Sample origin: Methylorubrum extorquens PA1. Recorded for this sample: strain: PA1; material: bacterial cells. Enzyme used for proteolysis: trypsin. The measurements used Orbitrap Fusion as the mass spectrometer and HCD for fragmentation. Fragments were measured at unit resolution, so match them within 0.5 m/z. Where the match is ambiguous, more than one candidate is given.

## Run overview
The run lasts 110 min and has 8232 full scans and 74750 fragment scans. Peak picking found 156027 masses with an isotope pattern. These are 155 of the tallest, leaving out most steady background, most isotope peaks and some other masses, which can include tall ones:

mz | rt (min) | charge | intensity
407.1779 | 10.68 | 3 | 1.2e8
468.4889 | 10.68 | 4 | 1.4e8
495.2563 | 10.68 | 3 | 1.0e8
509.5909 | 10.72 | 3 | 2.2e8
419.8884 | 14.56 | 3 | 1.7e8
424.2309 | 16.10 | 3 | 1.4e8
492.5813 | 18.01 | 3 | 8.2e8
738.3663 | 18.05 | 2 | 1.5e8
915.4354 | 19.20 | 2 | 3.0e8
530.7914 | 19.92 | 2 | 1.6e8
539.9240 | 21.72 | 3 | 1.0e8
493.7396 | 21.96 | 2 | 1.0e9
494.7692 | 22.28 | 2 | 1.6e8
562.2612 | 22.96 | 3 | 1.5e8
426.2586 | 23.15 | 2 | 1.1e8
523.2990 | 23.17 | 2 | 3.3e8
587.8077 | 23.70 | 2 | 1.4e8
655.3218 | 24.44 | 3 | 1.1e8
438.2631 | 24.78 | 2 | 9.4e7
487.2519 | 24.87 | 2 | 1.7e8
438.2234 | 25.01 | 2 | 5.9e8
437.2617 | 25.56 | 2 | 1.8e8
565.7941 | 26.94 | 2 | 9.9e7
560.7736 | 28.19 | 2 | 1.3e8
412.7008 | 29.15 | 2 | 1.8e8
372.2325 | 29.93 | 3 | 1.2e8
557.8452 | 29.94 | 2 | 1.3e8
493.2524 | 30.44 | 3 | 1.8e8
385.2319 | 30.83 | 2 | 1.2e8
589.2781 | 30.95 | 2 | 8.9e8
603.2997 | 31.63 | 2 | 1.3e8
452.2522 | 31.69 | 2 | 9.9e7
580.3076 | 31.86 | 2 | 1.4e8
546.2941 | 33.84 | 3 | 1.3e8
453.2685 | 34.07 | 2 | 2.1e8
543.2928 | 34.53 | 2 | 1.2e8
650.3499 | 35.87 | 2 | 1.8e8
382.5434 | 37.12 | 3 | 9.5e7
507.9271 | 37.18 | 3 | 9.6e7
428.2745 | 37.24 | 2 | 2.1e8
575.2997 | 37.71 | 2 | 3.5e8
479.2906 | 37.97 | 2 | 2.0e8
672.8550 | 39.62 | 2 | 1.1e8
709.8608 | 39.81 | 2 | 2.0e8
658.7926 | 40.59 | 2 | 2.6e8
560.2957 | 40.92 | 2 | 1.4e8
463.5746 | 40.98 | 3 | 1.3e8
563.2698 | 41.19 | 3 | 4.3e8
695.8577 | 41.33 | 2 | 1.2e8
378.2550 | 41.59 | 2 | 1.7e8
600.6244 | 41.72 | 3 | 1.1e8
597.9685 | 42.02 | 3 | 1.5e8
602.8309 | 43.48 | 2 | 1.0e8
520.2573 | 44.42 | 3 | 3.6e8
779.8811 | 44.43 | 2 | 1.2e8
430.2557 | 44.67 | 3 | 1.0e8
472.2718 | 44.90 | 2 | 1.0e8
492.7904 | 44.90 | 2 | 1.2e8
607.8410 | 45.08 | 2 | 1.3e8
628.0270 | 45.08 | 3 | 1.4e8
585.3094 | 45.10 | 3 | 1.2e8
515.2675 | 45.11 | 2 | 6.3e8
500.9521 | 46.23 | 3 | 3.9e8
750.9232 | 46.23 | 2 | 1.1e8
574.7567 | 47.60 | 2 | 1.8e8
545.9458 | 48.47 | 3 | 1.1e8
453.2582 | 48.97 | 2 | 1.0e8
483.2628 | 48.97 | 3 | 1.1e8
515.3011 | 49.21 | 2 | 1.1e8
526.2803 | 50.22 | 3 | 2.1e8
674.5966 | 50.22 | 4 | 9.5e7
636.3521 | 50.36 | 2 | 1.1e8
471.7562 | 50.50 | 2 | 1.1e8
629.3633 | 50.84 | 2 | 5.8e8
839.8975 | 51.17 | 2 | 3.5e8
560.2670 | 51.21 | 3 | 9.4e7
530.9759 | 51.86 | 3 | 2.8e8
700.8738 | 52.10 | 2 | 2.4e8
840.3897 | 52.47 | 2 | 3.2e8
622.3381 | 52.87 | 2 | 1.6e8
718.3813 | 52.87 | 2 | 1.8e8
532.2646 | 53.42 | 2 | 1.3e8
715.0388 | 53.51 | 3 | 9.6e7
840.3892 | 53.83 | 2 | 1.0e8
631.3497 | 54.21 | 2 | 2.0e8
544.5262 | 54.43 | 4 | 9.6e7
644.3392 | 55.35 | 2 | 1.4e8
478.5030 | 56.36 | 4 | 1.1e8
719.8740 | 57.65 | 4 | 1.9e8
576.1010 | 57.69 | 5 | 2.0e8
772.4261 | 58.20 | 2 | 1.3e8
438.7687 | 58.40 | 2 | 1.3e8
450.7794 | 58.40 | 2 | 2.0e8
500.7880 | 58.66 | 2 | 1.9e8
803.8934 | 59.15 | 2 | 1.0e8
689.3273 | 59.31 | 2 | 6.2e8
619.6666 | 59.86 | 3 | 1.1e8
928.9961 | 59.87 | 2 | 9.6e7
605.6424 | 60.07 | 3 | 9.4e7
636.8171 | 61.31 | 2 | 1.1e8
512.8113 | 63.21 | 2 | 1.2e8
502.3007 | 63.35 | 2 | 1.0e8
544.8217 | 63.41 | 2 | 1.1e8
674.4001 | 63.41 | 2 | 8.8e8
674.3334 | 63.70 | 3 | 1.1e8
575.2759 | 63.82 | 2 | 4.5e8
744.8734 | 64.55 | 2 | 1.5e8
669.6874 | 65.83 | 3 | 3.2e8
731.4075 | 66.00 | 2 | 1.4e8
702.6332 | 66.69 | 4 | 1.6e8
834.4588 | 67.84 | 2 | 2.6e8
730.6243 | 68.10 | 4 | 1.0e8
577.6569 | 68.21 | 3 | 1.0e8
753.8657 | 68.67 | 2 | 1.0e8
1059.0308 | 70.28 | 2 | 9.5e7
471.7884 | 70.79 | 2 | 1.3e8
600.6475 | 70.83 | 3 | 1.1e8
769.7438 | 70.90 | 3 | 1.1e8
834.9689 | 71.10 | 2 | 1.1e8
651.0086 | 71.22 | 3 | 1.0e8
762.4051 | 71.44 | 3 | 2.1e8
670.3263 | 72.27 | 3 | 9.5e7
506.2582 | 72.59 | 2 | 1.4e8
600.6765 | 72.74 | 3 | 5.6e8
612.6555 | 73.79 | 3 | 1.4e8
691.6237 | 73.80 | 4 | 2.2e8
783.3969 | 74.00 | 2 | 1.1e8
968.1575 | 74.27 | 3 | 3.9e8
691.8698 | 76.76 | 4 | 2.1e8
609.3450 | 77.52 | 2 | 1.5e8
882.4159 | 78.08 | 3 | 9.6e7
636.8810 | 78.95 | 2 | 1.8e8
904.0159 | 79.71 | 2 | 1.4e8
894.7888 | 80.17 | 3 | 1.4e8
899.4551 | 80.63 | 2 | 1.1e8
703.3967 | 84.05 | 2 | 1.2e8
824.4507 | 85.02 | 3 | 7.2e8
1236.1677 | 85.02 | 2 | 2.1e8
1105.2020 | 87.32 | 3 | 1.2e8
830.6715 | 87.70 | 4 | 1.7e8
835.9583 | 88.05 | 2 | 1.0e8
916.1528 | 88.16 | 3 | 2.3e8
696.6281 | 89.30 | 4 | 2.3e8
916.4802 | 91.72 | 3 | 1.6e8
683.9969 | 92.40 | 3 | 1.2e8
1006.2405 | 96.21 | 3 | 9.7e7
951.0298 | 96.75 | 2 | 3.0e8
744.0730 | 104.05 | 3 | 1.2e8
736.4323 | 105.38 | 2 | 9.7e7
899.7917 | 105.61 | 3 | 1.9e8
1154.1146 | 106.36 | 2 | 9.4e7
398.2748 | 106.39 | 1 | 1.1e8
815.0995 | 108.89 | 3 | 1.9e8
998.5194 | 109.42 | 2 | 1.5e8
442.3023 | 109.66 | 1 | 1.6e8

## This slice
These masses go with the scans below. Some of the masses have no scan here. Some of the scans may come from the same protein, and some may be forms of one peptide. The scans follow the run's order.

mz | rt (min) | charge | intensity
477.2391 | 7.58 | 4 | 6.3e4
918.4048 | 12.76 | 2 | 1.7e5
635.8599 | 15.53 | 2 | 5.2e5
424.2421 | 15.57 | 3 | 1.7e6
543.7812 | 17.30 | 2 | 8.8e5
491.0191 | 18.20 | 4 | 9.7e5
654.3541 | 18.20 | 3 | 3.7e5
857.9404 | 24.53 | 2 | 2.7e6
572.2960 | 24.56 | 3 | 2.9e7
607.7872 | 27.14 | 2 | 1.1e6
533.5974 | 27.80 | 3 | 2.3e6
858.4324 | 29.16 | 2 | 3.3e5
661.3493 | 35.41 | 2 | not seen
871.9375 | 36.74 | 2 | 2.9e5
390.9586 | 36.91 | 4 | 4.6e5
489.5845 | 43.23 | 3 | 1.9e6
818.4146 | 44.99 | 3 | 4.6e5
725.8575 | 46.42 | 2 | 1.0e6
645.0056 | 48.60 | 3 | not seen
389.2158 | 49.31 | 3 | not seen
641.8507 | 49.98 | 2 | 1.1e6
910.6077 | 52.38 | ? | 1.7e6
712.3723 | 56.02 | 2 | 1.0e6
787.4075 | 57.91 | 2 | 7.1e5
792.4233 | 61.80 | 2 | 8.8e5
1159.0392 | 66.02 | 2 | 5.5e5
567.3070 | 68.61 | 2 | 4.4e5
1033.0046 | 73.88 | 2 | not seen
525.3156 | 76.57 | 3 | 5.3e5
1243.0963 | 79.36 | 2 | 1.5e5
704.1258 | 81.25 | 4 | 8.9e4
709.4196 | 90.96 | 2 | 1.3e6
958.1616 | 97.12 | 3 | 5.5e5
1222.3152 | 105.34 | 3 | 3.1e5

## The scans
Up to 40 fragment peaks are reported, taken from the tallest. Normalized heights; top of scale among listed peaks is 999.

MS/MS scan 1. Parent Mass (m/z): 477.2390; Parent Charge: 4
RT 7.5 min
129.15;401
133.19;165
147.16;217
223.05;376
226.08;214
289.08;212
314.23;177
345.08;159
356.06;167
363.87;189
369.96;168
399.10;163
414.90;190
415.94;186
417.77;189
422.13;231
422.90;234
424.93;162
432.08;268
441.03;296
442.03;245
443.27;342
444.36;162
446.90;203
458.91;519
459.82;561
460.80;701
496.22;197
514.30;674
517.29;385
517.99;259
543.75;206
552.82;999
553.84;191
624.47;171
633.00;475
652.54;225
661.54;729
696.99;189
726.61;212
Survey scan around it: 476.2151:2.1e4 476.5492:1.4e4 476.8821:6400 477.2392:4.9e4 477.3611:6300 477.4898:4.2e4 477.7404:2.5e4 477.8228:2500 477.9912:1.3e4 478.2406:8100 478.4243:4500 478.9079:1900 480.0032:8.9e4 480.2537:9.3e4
ID: no peptide assigned

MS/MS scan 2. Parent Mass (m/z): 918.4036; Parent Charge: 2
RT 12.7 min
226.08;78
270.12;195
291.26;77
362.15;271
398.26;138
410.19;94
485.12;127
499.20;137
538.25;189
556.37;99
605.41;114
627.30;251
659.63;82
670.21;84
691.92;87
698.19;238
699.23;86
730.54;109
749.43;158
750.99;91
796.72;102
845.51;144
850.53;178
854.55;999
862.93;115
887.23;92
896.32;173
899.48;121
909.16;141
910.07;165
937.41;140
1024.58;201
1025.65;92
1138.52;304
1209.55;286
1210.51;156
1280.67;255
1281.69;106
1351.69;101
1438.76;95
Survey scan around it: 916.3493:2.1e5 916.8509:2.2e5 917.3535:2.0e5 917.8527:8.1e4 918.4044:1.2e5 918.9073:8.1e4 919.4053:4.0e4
ID: no confident match

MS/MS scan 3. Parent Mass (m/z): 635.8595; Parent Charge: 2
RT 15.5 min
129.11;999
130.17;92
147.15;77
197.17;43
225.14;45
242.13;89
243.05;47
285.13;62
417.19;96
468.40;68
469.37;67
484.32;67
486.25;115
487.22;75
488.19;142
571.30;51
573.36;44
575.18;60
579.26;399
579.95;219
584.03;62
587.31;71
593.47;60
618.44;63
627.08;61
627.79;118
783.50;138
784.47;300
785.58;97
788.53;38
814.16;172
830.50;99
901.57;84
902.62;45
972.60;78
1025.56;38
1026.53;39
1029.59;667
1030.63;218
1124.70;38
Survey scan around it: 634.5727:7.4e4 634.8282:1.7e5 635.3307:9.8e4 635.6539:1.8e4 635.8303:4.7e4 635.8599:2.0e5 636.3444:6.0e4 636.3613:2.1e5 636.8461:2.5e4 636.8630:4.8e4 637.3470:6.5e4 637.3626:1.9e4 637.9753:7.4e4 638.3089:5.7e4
ID: IKGAANEVAGNVK - 99%
Fragment matches:
147.15  y1
417.19  y4
488.19  y5
587.31  y6
830.50  y8
901.57  y9
972.60  y10
1029.59  y11
579.26  y12^2
242.13  b2
783.50  b8
1025.56  b11
1124.70  b12
129.11  y1-18
225.14  b2-17
627.08  prec-18^2
627.79  prec-17^2
902.62  y9 iso1
1030.63  y11 iso1

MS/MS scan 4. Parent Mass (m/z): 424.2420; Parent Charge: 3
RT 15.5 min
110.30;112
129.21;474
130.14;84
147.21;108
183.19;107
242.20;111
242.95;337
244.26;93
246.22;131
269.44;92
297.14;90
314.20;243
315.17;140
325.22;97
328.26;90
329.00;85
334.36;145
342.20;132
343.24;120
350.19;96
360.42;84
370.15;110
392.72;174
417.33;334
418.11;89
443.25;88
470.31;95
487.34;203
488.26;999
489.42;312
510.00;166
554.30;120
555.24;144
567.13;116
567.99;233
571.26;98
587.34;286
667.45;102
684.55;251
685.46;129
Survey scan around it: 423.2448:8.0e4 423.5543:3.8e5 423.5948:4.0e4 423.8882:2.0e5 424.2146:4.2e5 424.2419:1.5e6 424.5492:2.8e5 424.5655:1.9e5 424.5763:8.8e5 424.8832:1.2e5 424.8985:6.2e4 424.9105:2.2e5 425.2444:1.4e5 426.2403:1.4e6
The same neutral mass as scan 3, at another charge and at about the same time. Shared peaks include that scan's b2, y1, y4, y5 and y6.
ID: IKGAANEVAGNVK - 99%
Fragment matches:
147.21  y1
246.22  y2
360.42  y3
417.33  y4
488.26  y5
587.34  y6
242.20  b2
370.15  b4
555.24  b6
684.55  b7
129.21  y1-18
470.31  y5-18
342.20  y3-18 or a4
489.42  y5 iso1
685.46  b7 iso1

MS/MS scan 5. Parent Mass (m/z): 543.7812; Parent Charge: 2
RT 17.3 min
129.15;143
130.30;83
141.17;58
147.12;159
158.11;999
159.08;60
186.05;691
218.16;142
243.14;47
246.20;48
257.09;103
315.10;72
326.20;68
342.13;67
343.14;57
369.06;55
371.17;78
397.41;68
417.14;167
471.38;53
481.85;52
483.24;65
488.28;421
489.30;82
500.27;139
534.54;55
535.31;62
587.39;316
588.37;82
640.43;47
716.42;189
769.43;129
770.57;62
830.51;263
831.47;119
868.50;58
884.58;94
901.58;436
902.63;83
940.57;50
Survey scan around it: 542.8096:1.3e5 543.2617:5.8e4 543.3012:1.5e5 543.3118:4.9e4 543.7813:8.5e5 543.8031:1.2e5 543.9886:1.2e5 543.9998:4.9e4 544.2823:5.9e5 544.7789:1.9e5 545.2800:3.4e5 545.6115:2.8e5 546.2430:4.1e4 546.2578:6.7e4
Against scan 4, this peptide measures about 184.16 Da lighter. Shared peaks include scan 4's y1, y2, y4, y5 and y6. Shifted by that mass: that scan's b4 to 186.05 (b2 here), b6 to 371.17 (b4 here), b7 to 500.27 (b5 here).
ID: (+57.02)-GAANEVAGNVK - 70%
Fragment matches:
147.12  y1
246.20  y2
417.14  y4
488.28  y5
587.39  y6
716.42  y7
830.51  y8
901.58  y9
186.05  b2
257.09  b3
371.17  b4
500.27  b5
940.57  b10
129.15  y1-18
342.13  y3-18
471.38  y5-17
483.24  b5-17
158.11  a2
489.30  y5 iso1
588.37  y6 iso1
831.47  y8 iso1
902.63  y9 iso1

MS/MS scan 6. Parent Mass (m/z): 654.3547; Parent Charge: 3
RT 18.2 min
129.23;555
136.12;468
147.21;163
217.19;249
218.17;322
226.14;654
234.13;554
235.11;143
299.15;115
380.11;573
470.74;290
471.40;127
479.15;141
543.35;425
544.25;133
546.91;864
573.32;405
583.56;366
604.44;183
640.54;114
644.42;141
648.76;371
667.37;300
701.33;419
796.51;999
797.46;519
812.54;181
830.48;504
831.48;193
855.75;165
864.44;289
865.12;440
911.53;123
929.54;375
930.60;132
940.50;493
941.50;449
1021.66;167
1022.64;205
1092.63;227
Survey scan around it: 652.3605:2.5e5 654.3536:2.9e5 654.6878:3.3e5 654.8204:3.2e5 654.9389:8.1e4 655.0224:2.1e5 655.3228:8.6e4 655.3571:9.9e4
ID: AARPTAVEPKPAQTPPDSK - 90%
Fragment matches:
147.21  y1
234.13  y2
543.35  y5
644.42  y6
940.50  y9
470.74  y9^2
583.56  y11^2
299.15  b3
667.37  b7
796.51  b8
1021.66  b10
864.44  b17^2
217.19  y2-17
855.75  b17-18^2
648.76  prec-18^3
544.25  y5 iso1
797.46  b8 iso1

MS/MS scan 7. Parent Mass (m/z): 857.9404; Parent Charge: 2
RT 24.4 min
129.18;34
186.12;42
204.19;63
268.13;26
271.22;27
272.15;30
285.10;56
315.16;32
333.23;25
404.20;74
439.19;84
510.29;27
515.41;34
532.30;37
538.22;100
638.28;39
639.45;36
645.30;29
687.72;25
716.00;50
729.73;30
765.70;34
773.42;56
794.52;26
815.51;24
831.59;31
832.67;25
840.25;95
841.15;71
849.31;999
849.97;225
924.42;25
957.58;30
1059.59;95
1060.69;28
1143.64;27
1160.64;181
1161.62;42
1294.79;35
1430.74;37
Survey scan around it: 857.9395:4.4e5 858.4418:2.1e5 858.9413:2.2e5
ID: QGVGNVTGNDKLQAEGK - 99%
Fragment matches:
204.19  y2
333.23  y3
404.20  y4
532.30  y5
645.30  y6
773.42  y7
1059.59  y10
1160.64  y11
1430.74  y14
716.00  y14^2
285.10  b3
129.18  y1-18
315.16  y3-18
515.41  y5-17
1143.64  y11-17
268.13  b3-17
439.19  b5-17
538.22  b6-17
638.28  b7-18
924.42  b10-18
1294.79  b13-17
849.31  prec-18^2
1060.69  y10 iso1
1161.62  y11 iso1

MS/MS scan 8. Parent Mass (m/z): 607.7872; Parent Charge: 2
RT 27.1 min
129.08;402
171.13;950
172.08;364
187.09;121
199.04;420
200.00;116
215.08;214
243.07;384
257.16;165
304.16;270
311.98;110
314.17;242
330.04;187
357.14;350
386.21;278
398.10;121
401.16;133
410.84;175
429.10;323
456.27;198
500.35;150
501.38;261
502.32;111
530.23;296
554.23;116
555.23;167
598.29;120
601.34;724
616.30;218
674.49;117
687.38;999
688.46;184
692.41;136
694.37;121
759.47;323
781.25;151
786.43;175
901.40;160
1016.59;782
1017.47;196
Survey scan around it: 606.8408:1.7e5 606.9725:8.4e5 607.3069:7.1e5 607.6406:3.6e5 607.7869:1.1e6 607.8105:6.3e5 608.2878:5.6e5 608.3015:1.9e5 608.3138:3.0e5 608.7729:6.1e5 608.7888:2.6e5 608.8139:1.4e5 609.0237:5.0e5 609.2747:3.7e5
ID: VVDDVADDGGPR - 99%
Fragment matches:
386.21  y4
501.38  y5
616.30  y6
687.38  y7
786.43  y8
901.40  y9
1016.59  y10
199.04  b2
314.17  b3
429.10  b4
598.29  y6-18
171.13  a2
401.16  a4
500.35  a5
502.32  y5 iso1
688.46  y7 iso1
1017.47  y10 iso1

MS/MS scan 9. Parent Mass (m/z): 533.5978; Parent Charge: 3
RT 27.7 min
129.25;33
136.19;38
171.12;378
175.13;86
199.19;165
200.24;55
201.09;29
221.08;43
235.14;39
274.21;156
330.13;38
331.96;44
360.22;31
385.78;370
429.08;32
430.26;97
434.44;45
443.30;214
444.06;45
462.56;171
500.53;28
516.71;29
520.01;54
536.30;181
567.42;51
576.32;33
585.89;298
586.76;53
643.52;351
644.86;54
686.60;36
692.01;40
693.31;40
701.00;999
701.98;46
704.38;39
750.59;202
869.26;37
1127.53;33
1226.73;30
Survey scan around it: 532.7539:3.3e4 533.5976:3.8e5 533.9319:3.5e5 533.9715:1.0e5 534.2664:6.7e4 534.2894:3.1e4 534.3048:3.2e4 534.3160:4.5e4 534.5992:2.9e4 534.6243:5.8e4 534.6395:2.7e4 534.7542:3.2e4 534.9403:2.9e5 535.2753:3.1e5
ID: VVDDVADDGGPREVR - 99%
Fragment matches:
175.13  y1
274.21  y2
385.78  y7^2
443.30  y8^2
536.30  y10^2
585.89  y11^2
643.52  y12^2
701.00  y13^2
750.59  y14^2
199.19  b2
429.08  b4
692.01  y13-18^2
171.12  a2

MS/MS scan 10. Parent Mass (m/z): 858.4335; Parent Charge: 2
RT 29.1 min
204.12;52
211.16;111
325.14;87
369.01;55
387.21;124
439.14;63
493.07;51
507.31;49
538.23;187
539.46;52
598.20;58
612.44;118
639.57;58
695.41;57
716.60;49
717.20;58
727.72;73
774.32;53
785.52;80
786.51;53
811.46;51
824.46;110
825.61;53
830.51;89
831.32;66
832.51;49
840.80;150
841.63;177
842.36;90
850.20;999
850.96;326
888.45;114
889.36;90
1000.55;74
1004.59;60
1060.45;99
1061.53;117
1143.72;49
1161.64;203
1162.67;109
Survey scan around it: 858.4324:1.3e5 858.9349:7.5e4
ID: QGVGNVTGN(+0.98)DKLQAEGK - 65%; else QGVGNVTGNDKLQ(+0.98)AEGK - 20%
Fragment matches under the best match:
204.12  y2
888.45  y8
1060.45  y10
1161.64  y11
716.60  y14^2
387.21  y4-17
1143.72  y11-18
325.14  b4-17
439.14  b5-17
538.23  b6-17
695.41  b8-18
811.46  b9-17
785.52  b16^2 or y16-18^2
1162.67  y11 iso1

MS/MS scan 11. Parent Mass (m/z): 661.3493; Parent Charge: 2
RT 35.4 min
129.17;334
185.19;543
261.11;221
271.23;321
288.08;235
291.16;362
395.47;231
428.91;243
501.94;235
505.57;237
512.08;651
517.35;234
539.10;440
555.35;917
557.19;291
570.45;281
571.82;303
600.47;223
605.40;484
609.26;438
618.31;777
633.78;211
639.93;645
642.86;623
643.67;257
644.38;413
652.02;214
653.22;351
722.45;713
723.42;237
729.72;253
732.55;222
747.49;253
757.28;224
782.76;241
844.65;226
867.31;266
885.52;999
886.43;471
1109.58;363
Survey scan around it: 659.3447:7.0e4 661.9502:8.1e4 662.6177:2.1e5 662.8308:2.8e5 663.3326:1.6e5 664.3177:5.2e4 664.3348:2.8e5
ID: LVSHYIGGGFGSK - 99%
Fragment matches:
291.16  y3
609.26  y7
722.45  y8
885.52  y9
512.08  y10^2
1109.58  y11
555.35  y11^2
600.47  b5
129.17  y1-18
185.19  a2
653.22  prec-17^2
723.42  y8 iso1
886.43  y9 iso1

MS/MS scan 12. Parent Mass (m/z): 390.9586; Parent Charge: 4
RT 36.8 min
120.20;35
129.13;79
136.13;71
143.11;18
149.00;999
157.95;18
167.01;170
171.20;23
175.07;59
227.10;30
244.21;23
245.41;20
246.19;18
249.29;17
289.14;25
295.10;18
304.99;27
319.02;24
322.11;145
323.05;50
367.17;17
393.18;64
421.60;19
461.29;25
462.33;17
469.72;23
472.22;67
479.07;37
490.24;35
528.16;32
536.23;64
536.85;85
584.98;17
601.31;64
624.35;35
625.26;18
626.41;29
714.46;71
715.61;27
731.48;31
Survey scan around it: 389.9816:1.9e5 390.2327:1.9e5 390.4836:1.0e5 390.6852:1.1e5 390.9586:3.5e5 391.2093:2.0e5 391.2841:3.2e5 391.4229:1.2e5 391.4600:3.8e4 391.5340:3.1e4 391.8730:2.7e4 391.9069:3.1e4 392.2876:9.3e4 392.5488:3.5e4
ID: SRLDELKNDPAFR - 99%
Fragment matches:
175.07  y1
322.11  y2
393.18  y3
490.24  y4
244.21  b2
601.31  b5
714.46  b6
227.10  b2-17
715.61  b6 iso1

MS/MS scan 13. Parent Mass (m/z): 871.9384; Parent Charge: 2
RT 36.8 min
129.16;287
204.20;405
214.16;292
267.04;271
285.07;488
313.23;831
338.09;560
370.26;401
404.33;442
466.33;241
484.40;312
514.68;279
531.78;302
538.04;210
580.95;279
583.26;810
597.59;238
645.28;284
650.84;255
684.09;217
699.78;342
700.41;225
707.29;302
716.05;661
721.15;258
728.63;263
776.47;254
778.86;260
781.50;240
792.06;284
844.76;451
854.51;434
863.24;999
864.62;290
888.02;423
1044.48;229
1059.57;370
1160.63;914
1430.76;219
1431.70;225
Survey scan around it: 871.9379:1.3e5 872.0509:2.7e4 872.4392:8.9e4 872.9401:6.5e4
Compared with scan 7, the neutral mass is about 28.00 Da heavier. Shared peaks include scan 7's y2, y4, y6, y10, y11, y14 and y14^2. Shifted by that mass: that scan's b3 to 313.23.
ID: (+27.99)-QGVGNVTGNDKLQAEGK - 90%
Fragment matches:
204.20  y2
404.33  y4
645.28  y6
1059.57  y10
1160.63  y11
580.95  y11^2
1430.76  y14
716.05  y14^2
214.16  b2
313.23  b3
370.26  b4
484.40  b5
583.26  b6
684.09  b7
466.33  b5-18
285.07  a3
129.16  a1 or y1-18
863.24  prec-18^2
1431.70  y14 iso1

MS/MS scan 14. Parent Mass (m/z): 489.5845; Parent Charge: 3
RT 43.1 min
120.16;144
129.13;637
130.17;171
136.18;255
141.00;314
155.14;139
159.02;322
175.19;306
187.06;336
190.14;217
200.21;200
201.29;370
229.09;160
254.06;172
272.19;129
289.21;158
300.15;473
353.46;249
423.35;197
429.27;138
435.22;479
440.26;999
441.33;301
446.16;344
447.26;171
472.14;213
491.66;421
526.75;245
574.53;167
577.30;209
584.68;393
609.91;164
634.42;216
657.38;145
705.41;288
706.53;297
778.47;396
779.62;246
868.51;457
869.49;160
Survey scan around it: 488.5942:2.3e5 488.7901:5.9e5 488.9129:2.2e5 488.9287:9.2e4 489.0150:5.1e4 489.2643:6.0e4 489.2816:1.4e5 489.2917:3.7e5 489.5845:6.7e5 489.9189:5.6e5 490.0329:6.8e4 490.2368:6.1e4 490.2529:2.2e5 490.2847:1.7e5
ID: ADIDALYAGHPPAR - 99%
Fragment matches:
175.19  y1
440.26  y4
577.30  y5
289.21  y5^2
634.42  y6
705.41  y7
353.46  y7^2
868.51  y8
435.22  y8^2
491.66  y9^2
526.75  y10^2
584.68  y11^2
187.06  b2
300.15  b3
446.16  b9^2
229.09  y2-17
423.35  y4-17
159.02  a2
272.19  a3
136.18  immonium Y
441.33  y4 iso1
869.49  y8 iso1

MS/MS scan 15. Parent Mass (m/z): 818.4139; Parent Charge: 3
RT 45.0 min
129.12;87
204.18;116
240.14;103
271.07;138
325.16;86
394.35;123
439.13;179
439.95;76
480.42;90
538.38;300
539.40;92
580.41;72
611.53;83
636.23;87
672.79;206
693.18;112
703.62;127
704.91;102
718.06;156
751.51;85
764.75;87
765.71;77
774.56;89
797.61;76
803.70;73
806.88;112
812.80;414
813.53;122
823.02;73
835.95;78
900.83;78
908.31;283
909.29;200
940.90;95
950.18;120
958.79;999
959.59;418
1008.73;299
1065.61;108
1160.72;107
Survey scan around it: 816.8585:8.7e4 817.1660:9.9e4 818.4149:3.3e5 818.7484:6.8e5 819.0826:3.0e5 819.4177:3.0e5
ID: (-17.03)-QGVGNVTGNDKLQAEGKAQELEGK - 90%
Fragment matches:
204.18  y2
703.62  y6
774.56  y7
480.42  y9^2
580.41  y11^2
908.31  y17^2
958.79  y18^2
672.79  y19^3
325.16  b4
439.13  b5
538.38  b6
129.12  y1-18
813.53  y15-18^2
240.14  a3
812.80  prec-18^3
539.40  b6 iso1

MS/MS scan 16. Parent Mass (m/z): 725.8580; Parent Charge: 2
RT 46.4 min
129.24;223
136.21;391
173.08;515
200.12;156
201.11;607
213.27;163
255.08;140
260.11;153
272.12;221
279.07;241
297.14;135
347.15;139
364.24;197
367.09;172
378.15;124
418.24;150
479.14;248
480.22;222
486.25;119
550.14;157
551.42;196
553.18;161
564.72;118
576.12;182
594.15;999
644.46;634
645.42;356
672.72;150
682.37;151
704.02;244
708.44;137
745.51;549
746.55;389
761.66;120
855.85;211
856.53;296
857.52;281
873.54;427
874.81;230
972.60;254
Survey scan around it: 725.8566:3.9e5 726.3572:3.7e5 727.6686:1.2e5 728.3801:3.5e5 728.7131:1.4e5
ID: AEYDVQTPEASLK - 99%
Fragment matches:
418.24  y4
644.46  y6
745.51  y7
873.54  y8
972.60  y9
201.11  b2
364.24  b3
479.14  b4
129.24  y1-18
856.53  y8-17
173.08  a2
347.15  y3 or b3-17
136.21  immonium Y

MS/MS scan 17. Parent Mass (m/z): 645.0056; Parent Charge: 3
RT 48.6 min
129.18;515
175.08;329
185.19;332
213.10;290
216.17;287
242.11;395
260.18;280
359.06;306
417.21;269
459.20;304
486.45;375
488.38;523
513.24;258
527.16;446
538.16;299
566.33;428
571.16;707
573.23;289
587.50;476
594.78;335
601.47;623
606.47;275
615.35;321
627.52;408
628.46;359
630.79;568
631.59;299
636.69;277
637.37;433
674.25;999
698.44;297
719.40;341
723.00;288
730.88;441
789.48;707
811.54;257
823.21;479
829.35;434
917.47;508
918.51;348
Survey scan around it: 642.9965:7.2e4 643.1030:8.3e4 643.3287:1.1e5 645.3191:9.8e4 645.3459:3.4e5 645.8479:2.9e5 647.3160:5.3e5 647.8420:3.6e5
ID: unidentified

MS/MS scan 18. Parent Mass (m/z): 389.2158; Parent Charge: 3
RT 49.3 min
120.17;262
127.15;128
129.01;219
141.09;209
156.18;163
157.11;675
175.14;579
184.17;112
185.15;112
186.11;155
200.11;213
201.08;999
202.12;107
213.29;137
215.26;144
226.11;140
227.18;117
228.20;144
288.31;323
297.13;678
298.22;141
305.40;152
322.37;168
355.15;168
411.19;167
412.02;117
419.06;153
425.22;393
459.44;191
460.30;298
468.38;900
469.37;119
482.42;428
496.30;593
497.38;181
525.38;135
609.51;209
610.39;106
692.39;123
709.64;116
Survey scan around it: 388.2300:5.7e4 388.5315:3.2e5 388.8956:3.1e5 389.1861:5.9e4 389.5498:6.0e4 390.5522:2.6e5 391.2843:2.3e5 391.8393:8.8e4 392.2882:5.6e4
ID: ALQDELAHLR - 99%
Fragment matches:
175.14  y1
288.31  y2
425.22  y3
213.29  y3^2
496.30  y4
609.51  y5
305.40  y5^2
185.15  b2
411.19  b4-17
157.11  a2 or y1-18
497.38  y4 iso1
610.39  y5 iso1

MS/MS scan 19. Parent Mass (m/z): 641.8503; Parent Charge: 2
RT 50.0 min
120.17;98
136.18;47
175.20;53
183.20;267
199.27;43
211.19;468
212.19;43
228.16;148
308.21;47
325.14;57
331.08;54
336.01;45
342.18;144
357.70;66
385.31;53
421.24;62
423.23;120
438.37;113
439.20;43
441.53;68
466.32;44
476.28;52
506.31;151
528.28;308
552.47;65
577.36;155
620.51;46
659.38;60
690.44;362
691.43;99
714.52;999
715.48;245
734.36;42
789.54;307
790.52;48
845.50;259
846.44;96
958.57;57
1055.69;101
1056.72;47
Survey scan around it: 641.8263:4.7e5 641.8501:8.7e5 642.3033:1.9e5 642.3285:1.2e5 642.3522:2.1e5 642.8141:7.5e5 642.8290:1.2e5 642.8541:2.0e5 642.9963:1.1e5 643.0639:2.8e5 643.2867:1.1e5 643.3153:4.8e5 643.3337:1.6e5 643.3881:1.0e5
ID: LNPLMPSQAGVR - 99%
Fragment matches:
175.20  y1
714.52  y7
357.70  y7^2
845.50  y8
423.23  y8^2
958.57  y9
1055.69  y10
528.28  y10^2
228.16  b2
325.14  b3
438.37  b4
385.31  y4-17
211.19  b2-17
308.21  b3-17
421.24  b4-17
552.47  b5-17
439.20  b4 iso1
715.48  y7 iso1
846.44  y8 iso1
1056.72  y10 iso1

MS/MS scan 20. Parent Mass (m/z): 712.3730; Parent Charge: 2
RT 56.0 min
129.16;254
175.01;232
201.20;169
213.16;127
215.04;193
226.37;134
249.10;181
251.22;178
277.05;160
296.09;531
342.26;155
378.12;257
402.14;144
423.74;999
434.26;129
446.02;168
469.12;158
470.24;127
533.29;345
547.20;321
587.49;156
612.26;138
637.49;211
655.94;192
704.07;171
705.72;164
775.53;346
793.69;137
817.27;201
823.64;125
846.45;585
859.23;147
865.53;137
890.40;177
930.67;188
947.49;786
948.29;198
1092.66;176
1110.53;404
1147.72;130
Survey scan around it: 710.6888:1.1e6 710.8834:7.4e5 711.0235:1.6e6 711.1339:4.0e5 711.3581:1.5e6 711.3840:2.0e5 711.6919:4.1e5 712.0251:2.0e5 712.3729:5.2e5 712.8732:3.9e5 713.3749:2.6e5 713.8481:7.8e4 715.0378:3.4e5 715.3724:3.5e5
ID: VTLYTANQMLNR - 99%
Fragment matches:
175.01  y1
402.14  y3
533.29  y4
775.53  y6
846.45  y7
423.74  y7^2
947.49  y8
1110.53  y9
612.26  y10^2
201.20  b2
296.09  b3-18

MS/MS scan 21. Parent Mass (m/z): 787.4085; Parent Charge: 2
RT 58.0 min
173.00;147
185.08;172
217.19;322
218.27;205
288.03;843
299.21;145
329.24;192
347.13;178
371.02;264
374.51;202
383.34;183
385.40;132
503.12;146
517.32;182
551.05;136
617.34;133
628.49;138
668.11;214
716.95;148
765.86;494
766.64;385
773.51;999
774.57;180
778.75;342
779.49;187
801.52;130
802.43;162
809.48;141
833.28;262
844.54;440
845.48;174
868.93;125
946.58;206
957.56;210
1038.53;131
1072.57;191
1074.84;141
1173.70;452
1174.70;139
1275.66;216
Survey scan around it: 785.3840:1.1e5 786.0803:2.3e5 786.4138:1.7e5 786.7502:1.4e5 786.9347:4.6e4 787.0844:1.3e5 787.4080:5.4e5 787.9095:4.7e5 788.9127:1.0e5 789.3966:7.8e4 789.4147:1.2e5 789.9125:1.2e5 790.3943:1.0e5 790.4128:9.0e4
ID: SEALTDLAGAQGIEAK - 99%
Fragment matches:
347.13  y3
517.32  y5
773.51  y8
844.54  y9
957.56  y10
1072.57  y11
1173.70  y12
217.19  b2
288.03  b3
617.34  b6
801.52  b8
329.24  y3-18
383.34  b4-18
778.75  prec-18^2
774.57  y8 iso1
845.48  y9 iso1
1174.70  y12 iso1

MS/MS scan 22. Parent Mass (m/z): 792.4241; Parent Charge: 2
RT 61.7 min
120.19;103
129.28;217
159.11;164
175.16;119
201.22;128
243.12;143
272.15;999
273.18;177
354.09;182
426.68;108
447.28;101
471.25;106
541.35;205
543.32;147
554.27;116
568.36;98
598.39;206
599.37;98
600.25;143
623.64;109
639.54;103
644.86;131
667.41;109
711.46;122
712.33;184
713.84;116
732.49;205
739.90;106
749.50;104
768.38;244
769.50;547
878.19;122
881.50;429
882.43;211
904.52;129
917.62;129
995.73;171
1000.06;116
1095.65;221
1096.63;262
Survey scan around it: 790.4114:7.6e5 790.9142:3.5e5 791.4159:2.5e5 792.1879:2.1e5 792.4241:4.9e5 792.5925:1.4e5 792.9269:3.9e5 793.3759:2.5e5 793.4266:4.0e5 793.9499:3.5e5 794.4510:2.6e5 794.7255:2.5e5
ID: SASGSVTIIGLGPGDPR - 99%
Fragment matches:
175.16  y1
272.15  y2
541.35  y5
598.39  y6
711.46  y7
768.38  y8
881.50  y9
1095.65  y11
159.11  b2
471.25  b6-18
599.37  y6 iso1
882.43  y9 iso1

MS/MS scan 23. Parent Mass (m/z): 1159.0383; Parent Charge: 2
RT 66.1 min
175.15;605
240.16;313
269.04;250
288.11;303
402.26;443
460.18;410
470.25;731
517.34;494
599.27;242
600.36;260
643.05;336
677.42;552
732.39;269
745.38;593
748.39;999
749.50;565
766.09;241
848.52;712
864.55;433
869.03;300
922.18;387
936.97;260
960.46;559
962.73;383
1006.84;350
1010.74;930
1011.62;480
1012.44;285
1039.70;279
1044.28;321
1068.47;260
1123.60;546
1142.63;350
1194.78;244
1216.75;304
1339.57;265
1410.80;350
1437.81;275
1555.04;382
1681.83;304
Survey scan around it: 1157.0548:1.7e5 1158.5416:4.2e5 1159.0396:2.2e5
ID: AAGSGGSFGAGSAGSALYVAC(+57.02)DNLR picked at isotope +1 - 90%
Fragment matches:
175.15  y1
288.11  y2
402.26  y3
517.34  y4
677.42  y5
748.39  y6
1123.60  y9
1194.78  y10
1681.83  y17
269.04  b4-18
470.25  b7-18
745.38  b10-18
960.46  b13-18
749.50  y6 iso1

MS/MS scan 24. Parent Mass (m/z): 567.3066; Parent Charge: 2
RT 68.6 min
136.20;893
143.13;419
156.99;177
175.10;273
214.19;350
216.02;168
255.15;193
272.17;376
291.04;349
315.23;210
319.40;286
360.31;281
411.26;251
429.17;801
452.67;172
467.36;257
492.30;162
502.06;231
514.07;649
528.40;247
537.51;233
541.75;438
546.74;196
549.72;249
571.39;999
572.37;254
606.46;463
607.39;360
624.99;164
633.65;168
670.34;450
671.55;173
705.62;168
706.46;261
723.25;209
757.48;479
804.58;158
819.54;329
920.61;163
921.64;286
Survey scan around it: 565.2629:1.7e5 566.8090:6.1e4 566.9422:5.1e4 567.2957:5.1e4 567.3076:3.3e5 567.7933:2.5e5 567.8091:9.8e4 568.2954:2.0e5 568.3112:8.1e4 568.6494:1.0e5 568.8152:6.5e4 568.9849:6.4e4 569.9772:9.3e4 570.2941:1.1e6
ID: (+43.01)-AVTNVNFAVR - 85%
Fragment matches:
175.10  y1
492.30  y4
606.46  y5
705.62  y6
819.54  y7
920.61  y8
214.19  b2
315.23  b3
429.17  b4
528.40  b5
411.26  b4-18

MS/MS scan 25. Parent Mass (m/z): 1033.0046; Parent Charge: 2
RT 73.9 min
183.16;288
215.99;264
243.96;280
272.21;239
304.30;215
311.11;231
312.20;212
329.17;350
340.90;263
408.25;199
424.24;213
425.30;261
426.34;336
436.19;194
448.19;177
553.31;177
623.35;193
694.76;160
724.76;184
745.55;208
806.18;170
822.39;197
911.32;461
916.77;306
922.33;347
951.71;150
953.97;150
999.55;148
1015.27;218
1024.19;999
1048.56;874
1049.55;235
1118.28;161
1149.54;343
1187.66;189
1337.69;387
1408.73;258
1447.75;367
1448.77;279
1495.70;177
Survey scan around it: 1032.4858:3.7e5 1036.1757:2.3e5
ID: QSLLQSAGMTPEGAVFSEGR - 99%
Fragment matches:
448.19  y4
822.39  y8
951.71  y9
1048.56  y10
1149.54  y11
1337.69  y13
1408.73  y14
1495.70  y15
215.99  b2
329.17  b3
311.11  b3-18
424.24  b4-18
425.30  b4-17
553.31  b5-17
999.55  b10-18
916.77  b9 or y18-18^2
1024.19  prec-18^2
1049.55  y10 iso1

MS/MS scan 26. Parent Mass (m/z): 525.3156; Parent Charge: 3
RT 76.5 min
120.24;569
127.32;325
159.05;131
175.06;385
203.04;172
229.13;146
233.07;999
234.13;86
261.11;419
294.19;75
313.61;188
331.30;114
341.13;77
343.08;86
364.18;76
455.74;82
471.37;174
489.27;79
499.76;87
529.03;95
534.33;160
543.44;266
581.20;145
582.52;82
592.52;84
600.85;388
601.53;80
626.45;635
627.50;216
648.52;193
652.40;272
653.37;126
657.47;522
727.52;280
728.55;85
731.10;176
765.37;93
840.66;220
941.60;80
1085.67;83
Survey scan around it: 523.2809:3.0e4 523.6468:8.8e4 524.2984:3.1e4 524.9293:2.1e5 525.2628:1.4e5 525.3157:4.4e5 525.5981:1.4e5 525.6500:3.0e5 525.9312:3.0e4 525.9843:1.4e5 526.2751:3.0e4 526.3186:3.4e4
ID: LFLDSGTLTPLLKR - 99%
Fragment matches:
175.06  y1
626.45  y5
727.52  y6
364.18  y6^2
840.66  y7
941.60  y8
471.37  y8^2
499.76  y9^2
1085.67  y10
543.44  y10^2
600.85  y11^2
657.47  y12^2
731.10  y13^2
261.11  b2
489.27  b4
534.33  y10-18^2
648.52  y12-18^2
233.07  a2
120.24  immonium F
627.50  y5 iso1
728.55  y6 iso1

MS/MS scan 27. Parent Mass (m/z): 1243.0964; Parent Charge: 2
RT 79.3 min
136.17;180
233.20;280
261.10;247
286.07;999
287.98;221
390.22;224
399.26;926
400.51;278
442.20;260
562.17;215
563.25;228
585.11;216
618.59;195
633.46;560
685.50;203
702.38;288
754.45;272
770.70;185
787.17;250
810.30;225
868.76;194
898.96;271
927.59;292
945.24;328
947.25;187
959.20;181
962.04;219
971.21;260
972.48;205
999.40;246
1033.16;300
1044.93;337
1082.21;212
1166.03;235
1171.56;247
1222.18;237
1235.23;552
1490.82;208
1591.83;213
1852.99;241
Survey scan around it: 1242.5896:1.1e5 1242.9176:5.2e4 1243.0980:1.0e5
ID: no confident match

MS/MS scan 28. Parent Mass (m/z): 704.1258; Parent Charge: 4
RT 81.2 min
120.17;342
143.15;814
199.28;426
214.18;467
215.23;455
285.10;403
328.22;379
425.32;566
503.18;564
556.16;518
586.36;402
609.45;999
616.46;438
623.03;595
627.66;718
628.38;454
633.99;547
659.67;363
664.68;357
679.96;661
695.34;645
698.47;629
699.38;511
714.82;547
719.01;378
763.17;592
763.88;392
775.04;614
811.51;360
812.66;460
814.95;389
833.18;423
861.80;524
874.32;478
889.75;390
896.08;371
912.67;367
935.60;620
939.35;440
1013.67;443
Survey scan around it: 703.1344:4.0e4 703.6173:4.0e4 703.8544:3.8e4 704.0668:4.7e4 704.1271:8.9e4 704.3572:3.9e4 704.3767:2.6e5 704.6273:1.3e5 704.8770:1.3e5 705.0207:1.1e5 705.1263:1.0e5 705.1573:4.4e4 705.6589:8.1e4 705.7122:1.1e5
ID: AAAAATAPYFHLLGTSGTVTTLAAMHLR - 90%
Fragment matches:
425.32  y3
698.47  y6
811.51  y7
912.67  y8
1013.67  y9
814.95  y16^2
143.15  b2
214.18  b3
935.60  b10
120.17  immonium F

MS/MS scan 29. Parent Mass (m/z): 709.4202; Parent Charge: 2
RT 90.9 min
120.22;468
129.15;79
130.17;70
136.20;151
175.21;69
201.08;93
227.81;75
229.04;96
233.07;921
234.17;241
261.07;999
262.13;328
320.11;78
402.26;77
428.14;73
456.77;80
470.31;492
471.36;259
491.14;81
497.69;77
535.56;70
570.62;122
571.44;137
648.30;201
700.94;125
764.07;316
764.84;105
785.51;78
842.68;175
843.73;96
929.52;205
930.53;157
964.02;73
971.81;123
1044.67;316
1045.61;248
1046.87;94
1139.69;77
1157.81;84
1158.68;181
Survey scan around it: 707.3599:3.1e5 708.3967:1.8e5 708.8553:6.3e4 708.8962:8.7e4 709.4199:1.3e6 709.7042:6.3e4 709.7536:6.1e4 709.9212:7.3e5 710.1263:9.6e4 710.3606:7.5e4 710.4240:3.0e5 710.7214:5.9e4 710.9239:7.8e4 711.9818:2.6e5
Relative to scan 26, this peptide measures about 156.10 Da lighter. Recurring here: that scan's b2. Shifted by that mass: scan 26's y5 to 470.31 (y4 here), y6 to 571.44 (y5 here), y8 to 785.51 (y7 here), y10 to 929.52 (y9 here).
ID: LFLDSGTLTPLLK - 99%
Fragment matches:
470.31  y4
571.44  y5
785.51  y7
842.68  y8
929.52  y9
1044.67  y10
1157.81  y11
261.07  b2
1158.68  b11
129.15  y1-18
1139.69  y11-18
570.62  y11-18^2
233.07  a2
120.22  immonium F
843.73  y8 iso1

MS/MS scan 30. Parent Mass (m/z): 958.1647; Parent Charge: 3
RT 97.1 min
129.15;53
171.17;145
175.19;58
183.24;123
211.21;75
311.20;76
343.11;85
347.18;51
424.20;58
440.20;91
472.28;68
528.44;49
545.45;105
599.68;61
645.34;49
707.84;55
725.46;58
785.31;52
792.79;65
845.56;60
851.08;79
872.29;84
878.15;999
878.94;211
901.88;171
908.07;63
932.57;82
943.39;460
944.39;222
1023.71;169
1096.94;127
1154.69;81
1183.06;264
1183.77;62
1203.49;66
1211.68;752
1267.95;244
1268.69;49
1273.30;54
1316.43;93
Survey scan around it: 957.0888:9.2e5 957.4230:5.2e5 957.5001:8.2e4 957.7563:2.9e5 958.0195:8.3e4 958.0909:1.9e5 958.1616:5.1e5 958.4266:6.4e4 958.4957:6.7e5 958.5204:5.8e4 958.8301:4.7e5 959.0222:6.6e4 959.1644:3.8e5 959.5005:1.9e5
ID: LGAPLGGDFC(+57.02)AISLSDNLKPWDVVTAR - 45%; else LGAPLGGDFC(+57.02)ALSLSDNLKPWDVVTAR - 45%
Fragment matches under the best match:
175.19  y1
347.18  y3
545.45  y5
472.28  y8^2
851.08  y15^2
1096.94  y19^2
1183.06  y21^2
1267.95  y23^2
1316.43  y24^2
878.15  y24^3
171.17  b2
528.44  y5-17
311.20  a4
901.88  b18^2 or y25^3
943.39  y8 or y17^2

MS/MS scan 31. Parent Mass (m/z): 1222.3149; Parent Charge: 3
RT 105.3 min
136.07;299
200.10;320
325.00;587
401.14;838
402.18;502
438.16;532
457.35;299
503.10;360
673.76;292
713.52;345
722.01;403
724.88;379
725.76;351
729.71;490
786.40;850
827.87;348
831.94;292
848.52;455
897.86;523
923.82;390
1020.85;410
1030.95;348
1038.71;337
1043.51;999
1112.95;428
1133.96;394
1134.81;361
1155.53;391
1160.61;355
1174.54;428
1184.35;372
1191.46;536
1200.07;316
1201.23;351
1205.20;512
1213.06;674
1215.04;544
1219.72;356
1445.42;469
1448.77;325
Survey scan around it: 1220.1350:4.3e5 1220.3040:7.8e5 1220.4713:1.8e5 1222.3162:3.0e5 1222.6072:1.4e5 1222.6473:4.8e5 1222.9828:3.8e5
ID: RLIQVPTIVLPNLILSENAMPEFVQADC(+57.02)TPER picked at isotope +1 - 85%
Fragment matches:
401.14  y3
848.52  y7
1448.77  y12
1160.61  y20^2
136.07  b2^2
1020.85  b9
1133.96  b10
729.71  b13^2
786.40  b14^2
1043.51  b19^2

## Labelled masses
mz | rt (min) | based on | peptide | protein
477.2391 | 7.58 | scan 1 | unassigned | -
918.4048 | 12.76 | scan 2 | unassigned | -
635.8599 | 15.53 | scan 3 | IKGAANEVAGNVK | CsbD family protein (A0A1S1P5K7)
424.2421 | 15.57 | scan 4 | IKGAANEVAGNVK | CsbD family protein (A0A1S1P5K7)
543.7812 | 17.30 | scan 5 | (+57.02)-GAANEVAGNVK (uncertain) | CsbD family protein (A0A1S1P5K7), if the peptide is right
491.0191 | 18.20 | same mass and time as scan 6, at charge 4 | AARPTAVEPKPAQTPPDSK | Xanthine dehydrogenase (A0A1S1P3K5)
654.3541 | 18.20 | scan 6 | AARPTAVEPKPAQTPPDSK | Xanthine dehydrogenase (A0A1S1P3K5)
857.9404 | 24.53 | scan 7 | QGVGNVTGNDKLQAEGK | CsbD family protein (A0A1S1P5K7)
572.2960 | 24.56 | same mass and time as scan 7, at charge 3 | QGVGNVTGNDKLQAEGK | CsbD family protein (A0A1S1P5K7)
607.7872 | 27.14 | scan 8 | VVDDVADDGGPR | Putative phytoene synthase (A0A2N9ATM4)
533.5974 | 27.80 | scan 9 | VVDDVADDGGPREVR | Putative phytoene synthase (A0A2N9ATM4)
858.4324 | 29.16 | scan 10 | QGVGNVTGN(+0.98)DKLQAEGK (site uncertain) | CsbD family protein (A0A1S1P5K7)
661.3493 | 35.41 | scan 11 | LVSHYIGGGFGSK | Xanthine dehydrogenase (A0A1S1P3K5)
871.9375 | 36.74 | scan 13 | (+27.99)-QGVGNVTGNDKLQAEGK | CsbD family protein (A0A1S1P5K7)
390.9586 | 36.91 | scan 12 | SRLDELKNDPAFR | Uncharacterized protein (A0A1S1P6Y5)
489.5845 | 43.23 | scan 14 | ADIDALYAGHPPAR | Putative phytoene synthase (A0A2N9ATM4)
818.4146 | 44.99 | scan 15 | (-17.03)-QGVGNVTGNDKLQAEGKAQELEGK | CsbD family protein (A0A1S1P5K7)
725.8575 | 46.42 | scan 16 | AEYDVQTPEASLK | Xanthine dehydrogenase (A0A1S1P3K5)
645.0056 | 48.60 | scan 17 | unassigned | -
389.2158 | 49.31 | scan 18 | ALQDELAHLR | histidine kinase (A0A2N9AK15)
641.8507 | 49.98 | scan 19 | LNPLMPSQAGVR | Xanthine dehydrogenase (A0A1S1P3K5)
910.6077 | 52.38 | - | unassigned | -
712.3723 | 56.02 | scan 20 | VTLYTANQMLNR | Xanthine dehydrogenase (A0A1S1P3K5)
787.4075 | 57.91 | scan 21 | SEALTDLAGAQGIEAK | Xanthine dehydrogenase (A0A1S1P3K5)
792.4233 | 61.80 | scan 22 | SASGSVTIIGLGPGDPR | cobJ
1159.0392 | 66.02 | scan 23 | AAGSGGSFGAGSAGSALYVAC(+57.02)DNLR picked at isotope +1 | Xanthine dehydrogenase (A0A1S1P3K5)
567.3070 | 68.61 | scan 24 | (+43.01)-AVTNVNFAVR | DUF1236 domain-containing protein (A0AAX3WHE4)
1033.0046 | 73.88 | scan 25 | QSLLQSAGMTPEGAVFSEGR | Xanthine dehydrogenase (A0A1S1P3K5)
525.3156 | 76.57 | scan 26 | LFLDSGTLTPLLKR | ttmR
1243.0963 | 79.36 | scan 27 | unassigned | -
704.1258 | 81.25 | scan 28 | AAAAATAPYFHLLGTSGTVTTLAAMHLR | Exopolyphosphatase (A0A1S1P5P8)
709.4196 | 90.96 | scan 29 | LFLDSGTLTPLLK | ttmR
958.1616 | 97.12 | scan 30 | LGAPLGGDFC(+57.02)AISLSDNLKPWDVVTAR (I or L uncertain) | cobJ
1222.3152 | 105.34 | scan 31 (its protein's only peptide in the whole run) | RLIQVPTIVLPNLILSENAMPEFVQADC(+57.02)TPER picked at isotope +1 | lpxB (rests on one peptide)

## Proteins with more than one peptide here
- Scans 3, 4, 7, 10, 13 and 15: 3 peptides of CsbD family protein (BK022_12065, A0A1S1P5K7, Methylorubrum extorquens). These scans cover residues 8-44 of its 67 residues. Scan 5 may belong here too.
- Scans 6, 11, 16, 19, 20, 21, 23 and 25: 8 peptides of Xanthine dehydrogenase (BK022_16680, A0A1S1P3K5, Methylorubrum extorquens). These scans cover residues 133-164, 211-222, 240-252, 447-458, 509-553 and 560-575 of its 745 residues.
- Scans 8, 9 and 14: 3 peptides of Putative phytoene synthase (TK0001_4083, A0A2N9ATM4, Methylorubrum extorquens). These scans cover residues 49-63 and 72-85 of its 283 residues.
- Scans 22 and 30: 2 peptides of Precorrin-3B C(17)-methyltransferase (cobJ, A0AAX3WNA9, Methylorubrum extorquens). These scans cover residues 2-18 and 126-152 of its 253 residues.
- Scans 26 and 29: 2 peptides of HTH-type transcriptional regulator TtmR (ttmR, P0DX95, Methylorubrum extorquens). These scans cover residues 100-113 of its 195 residues.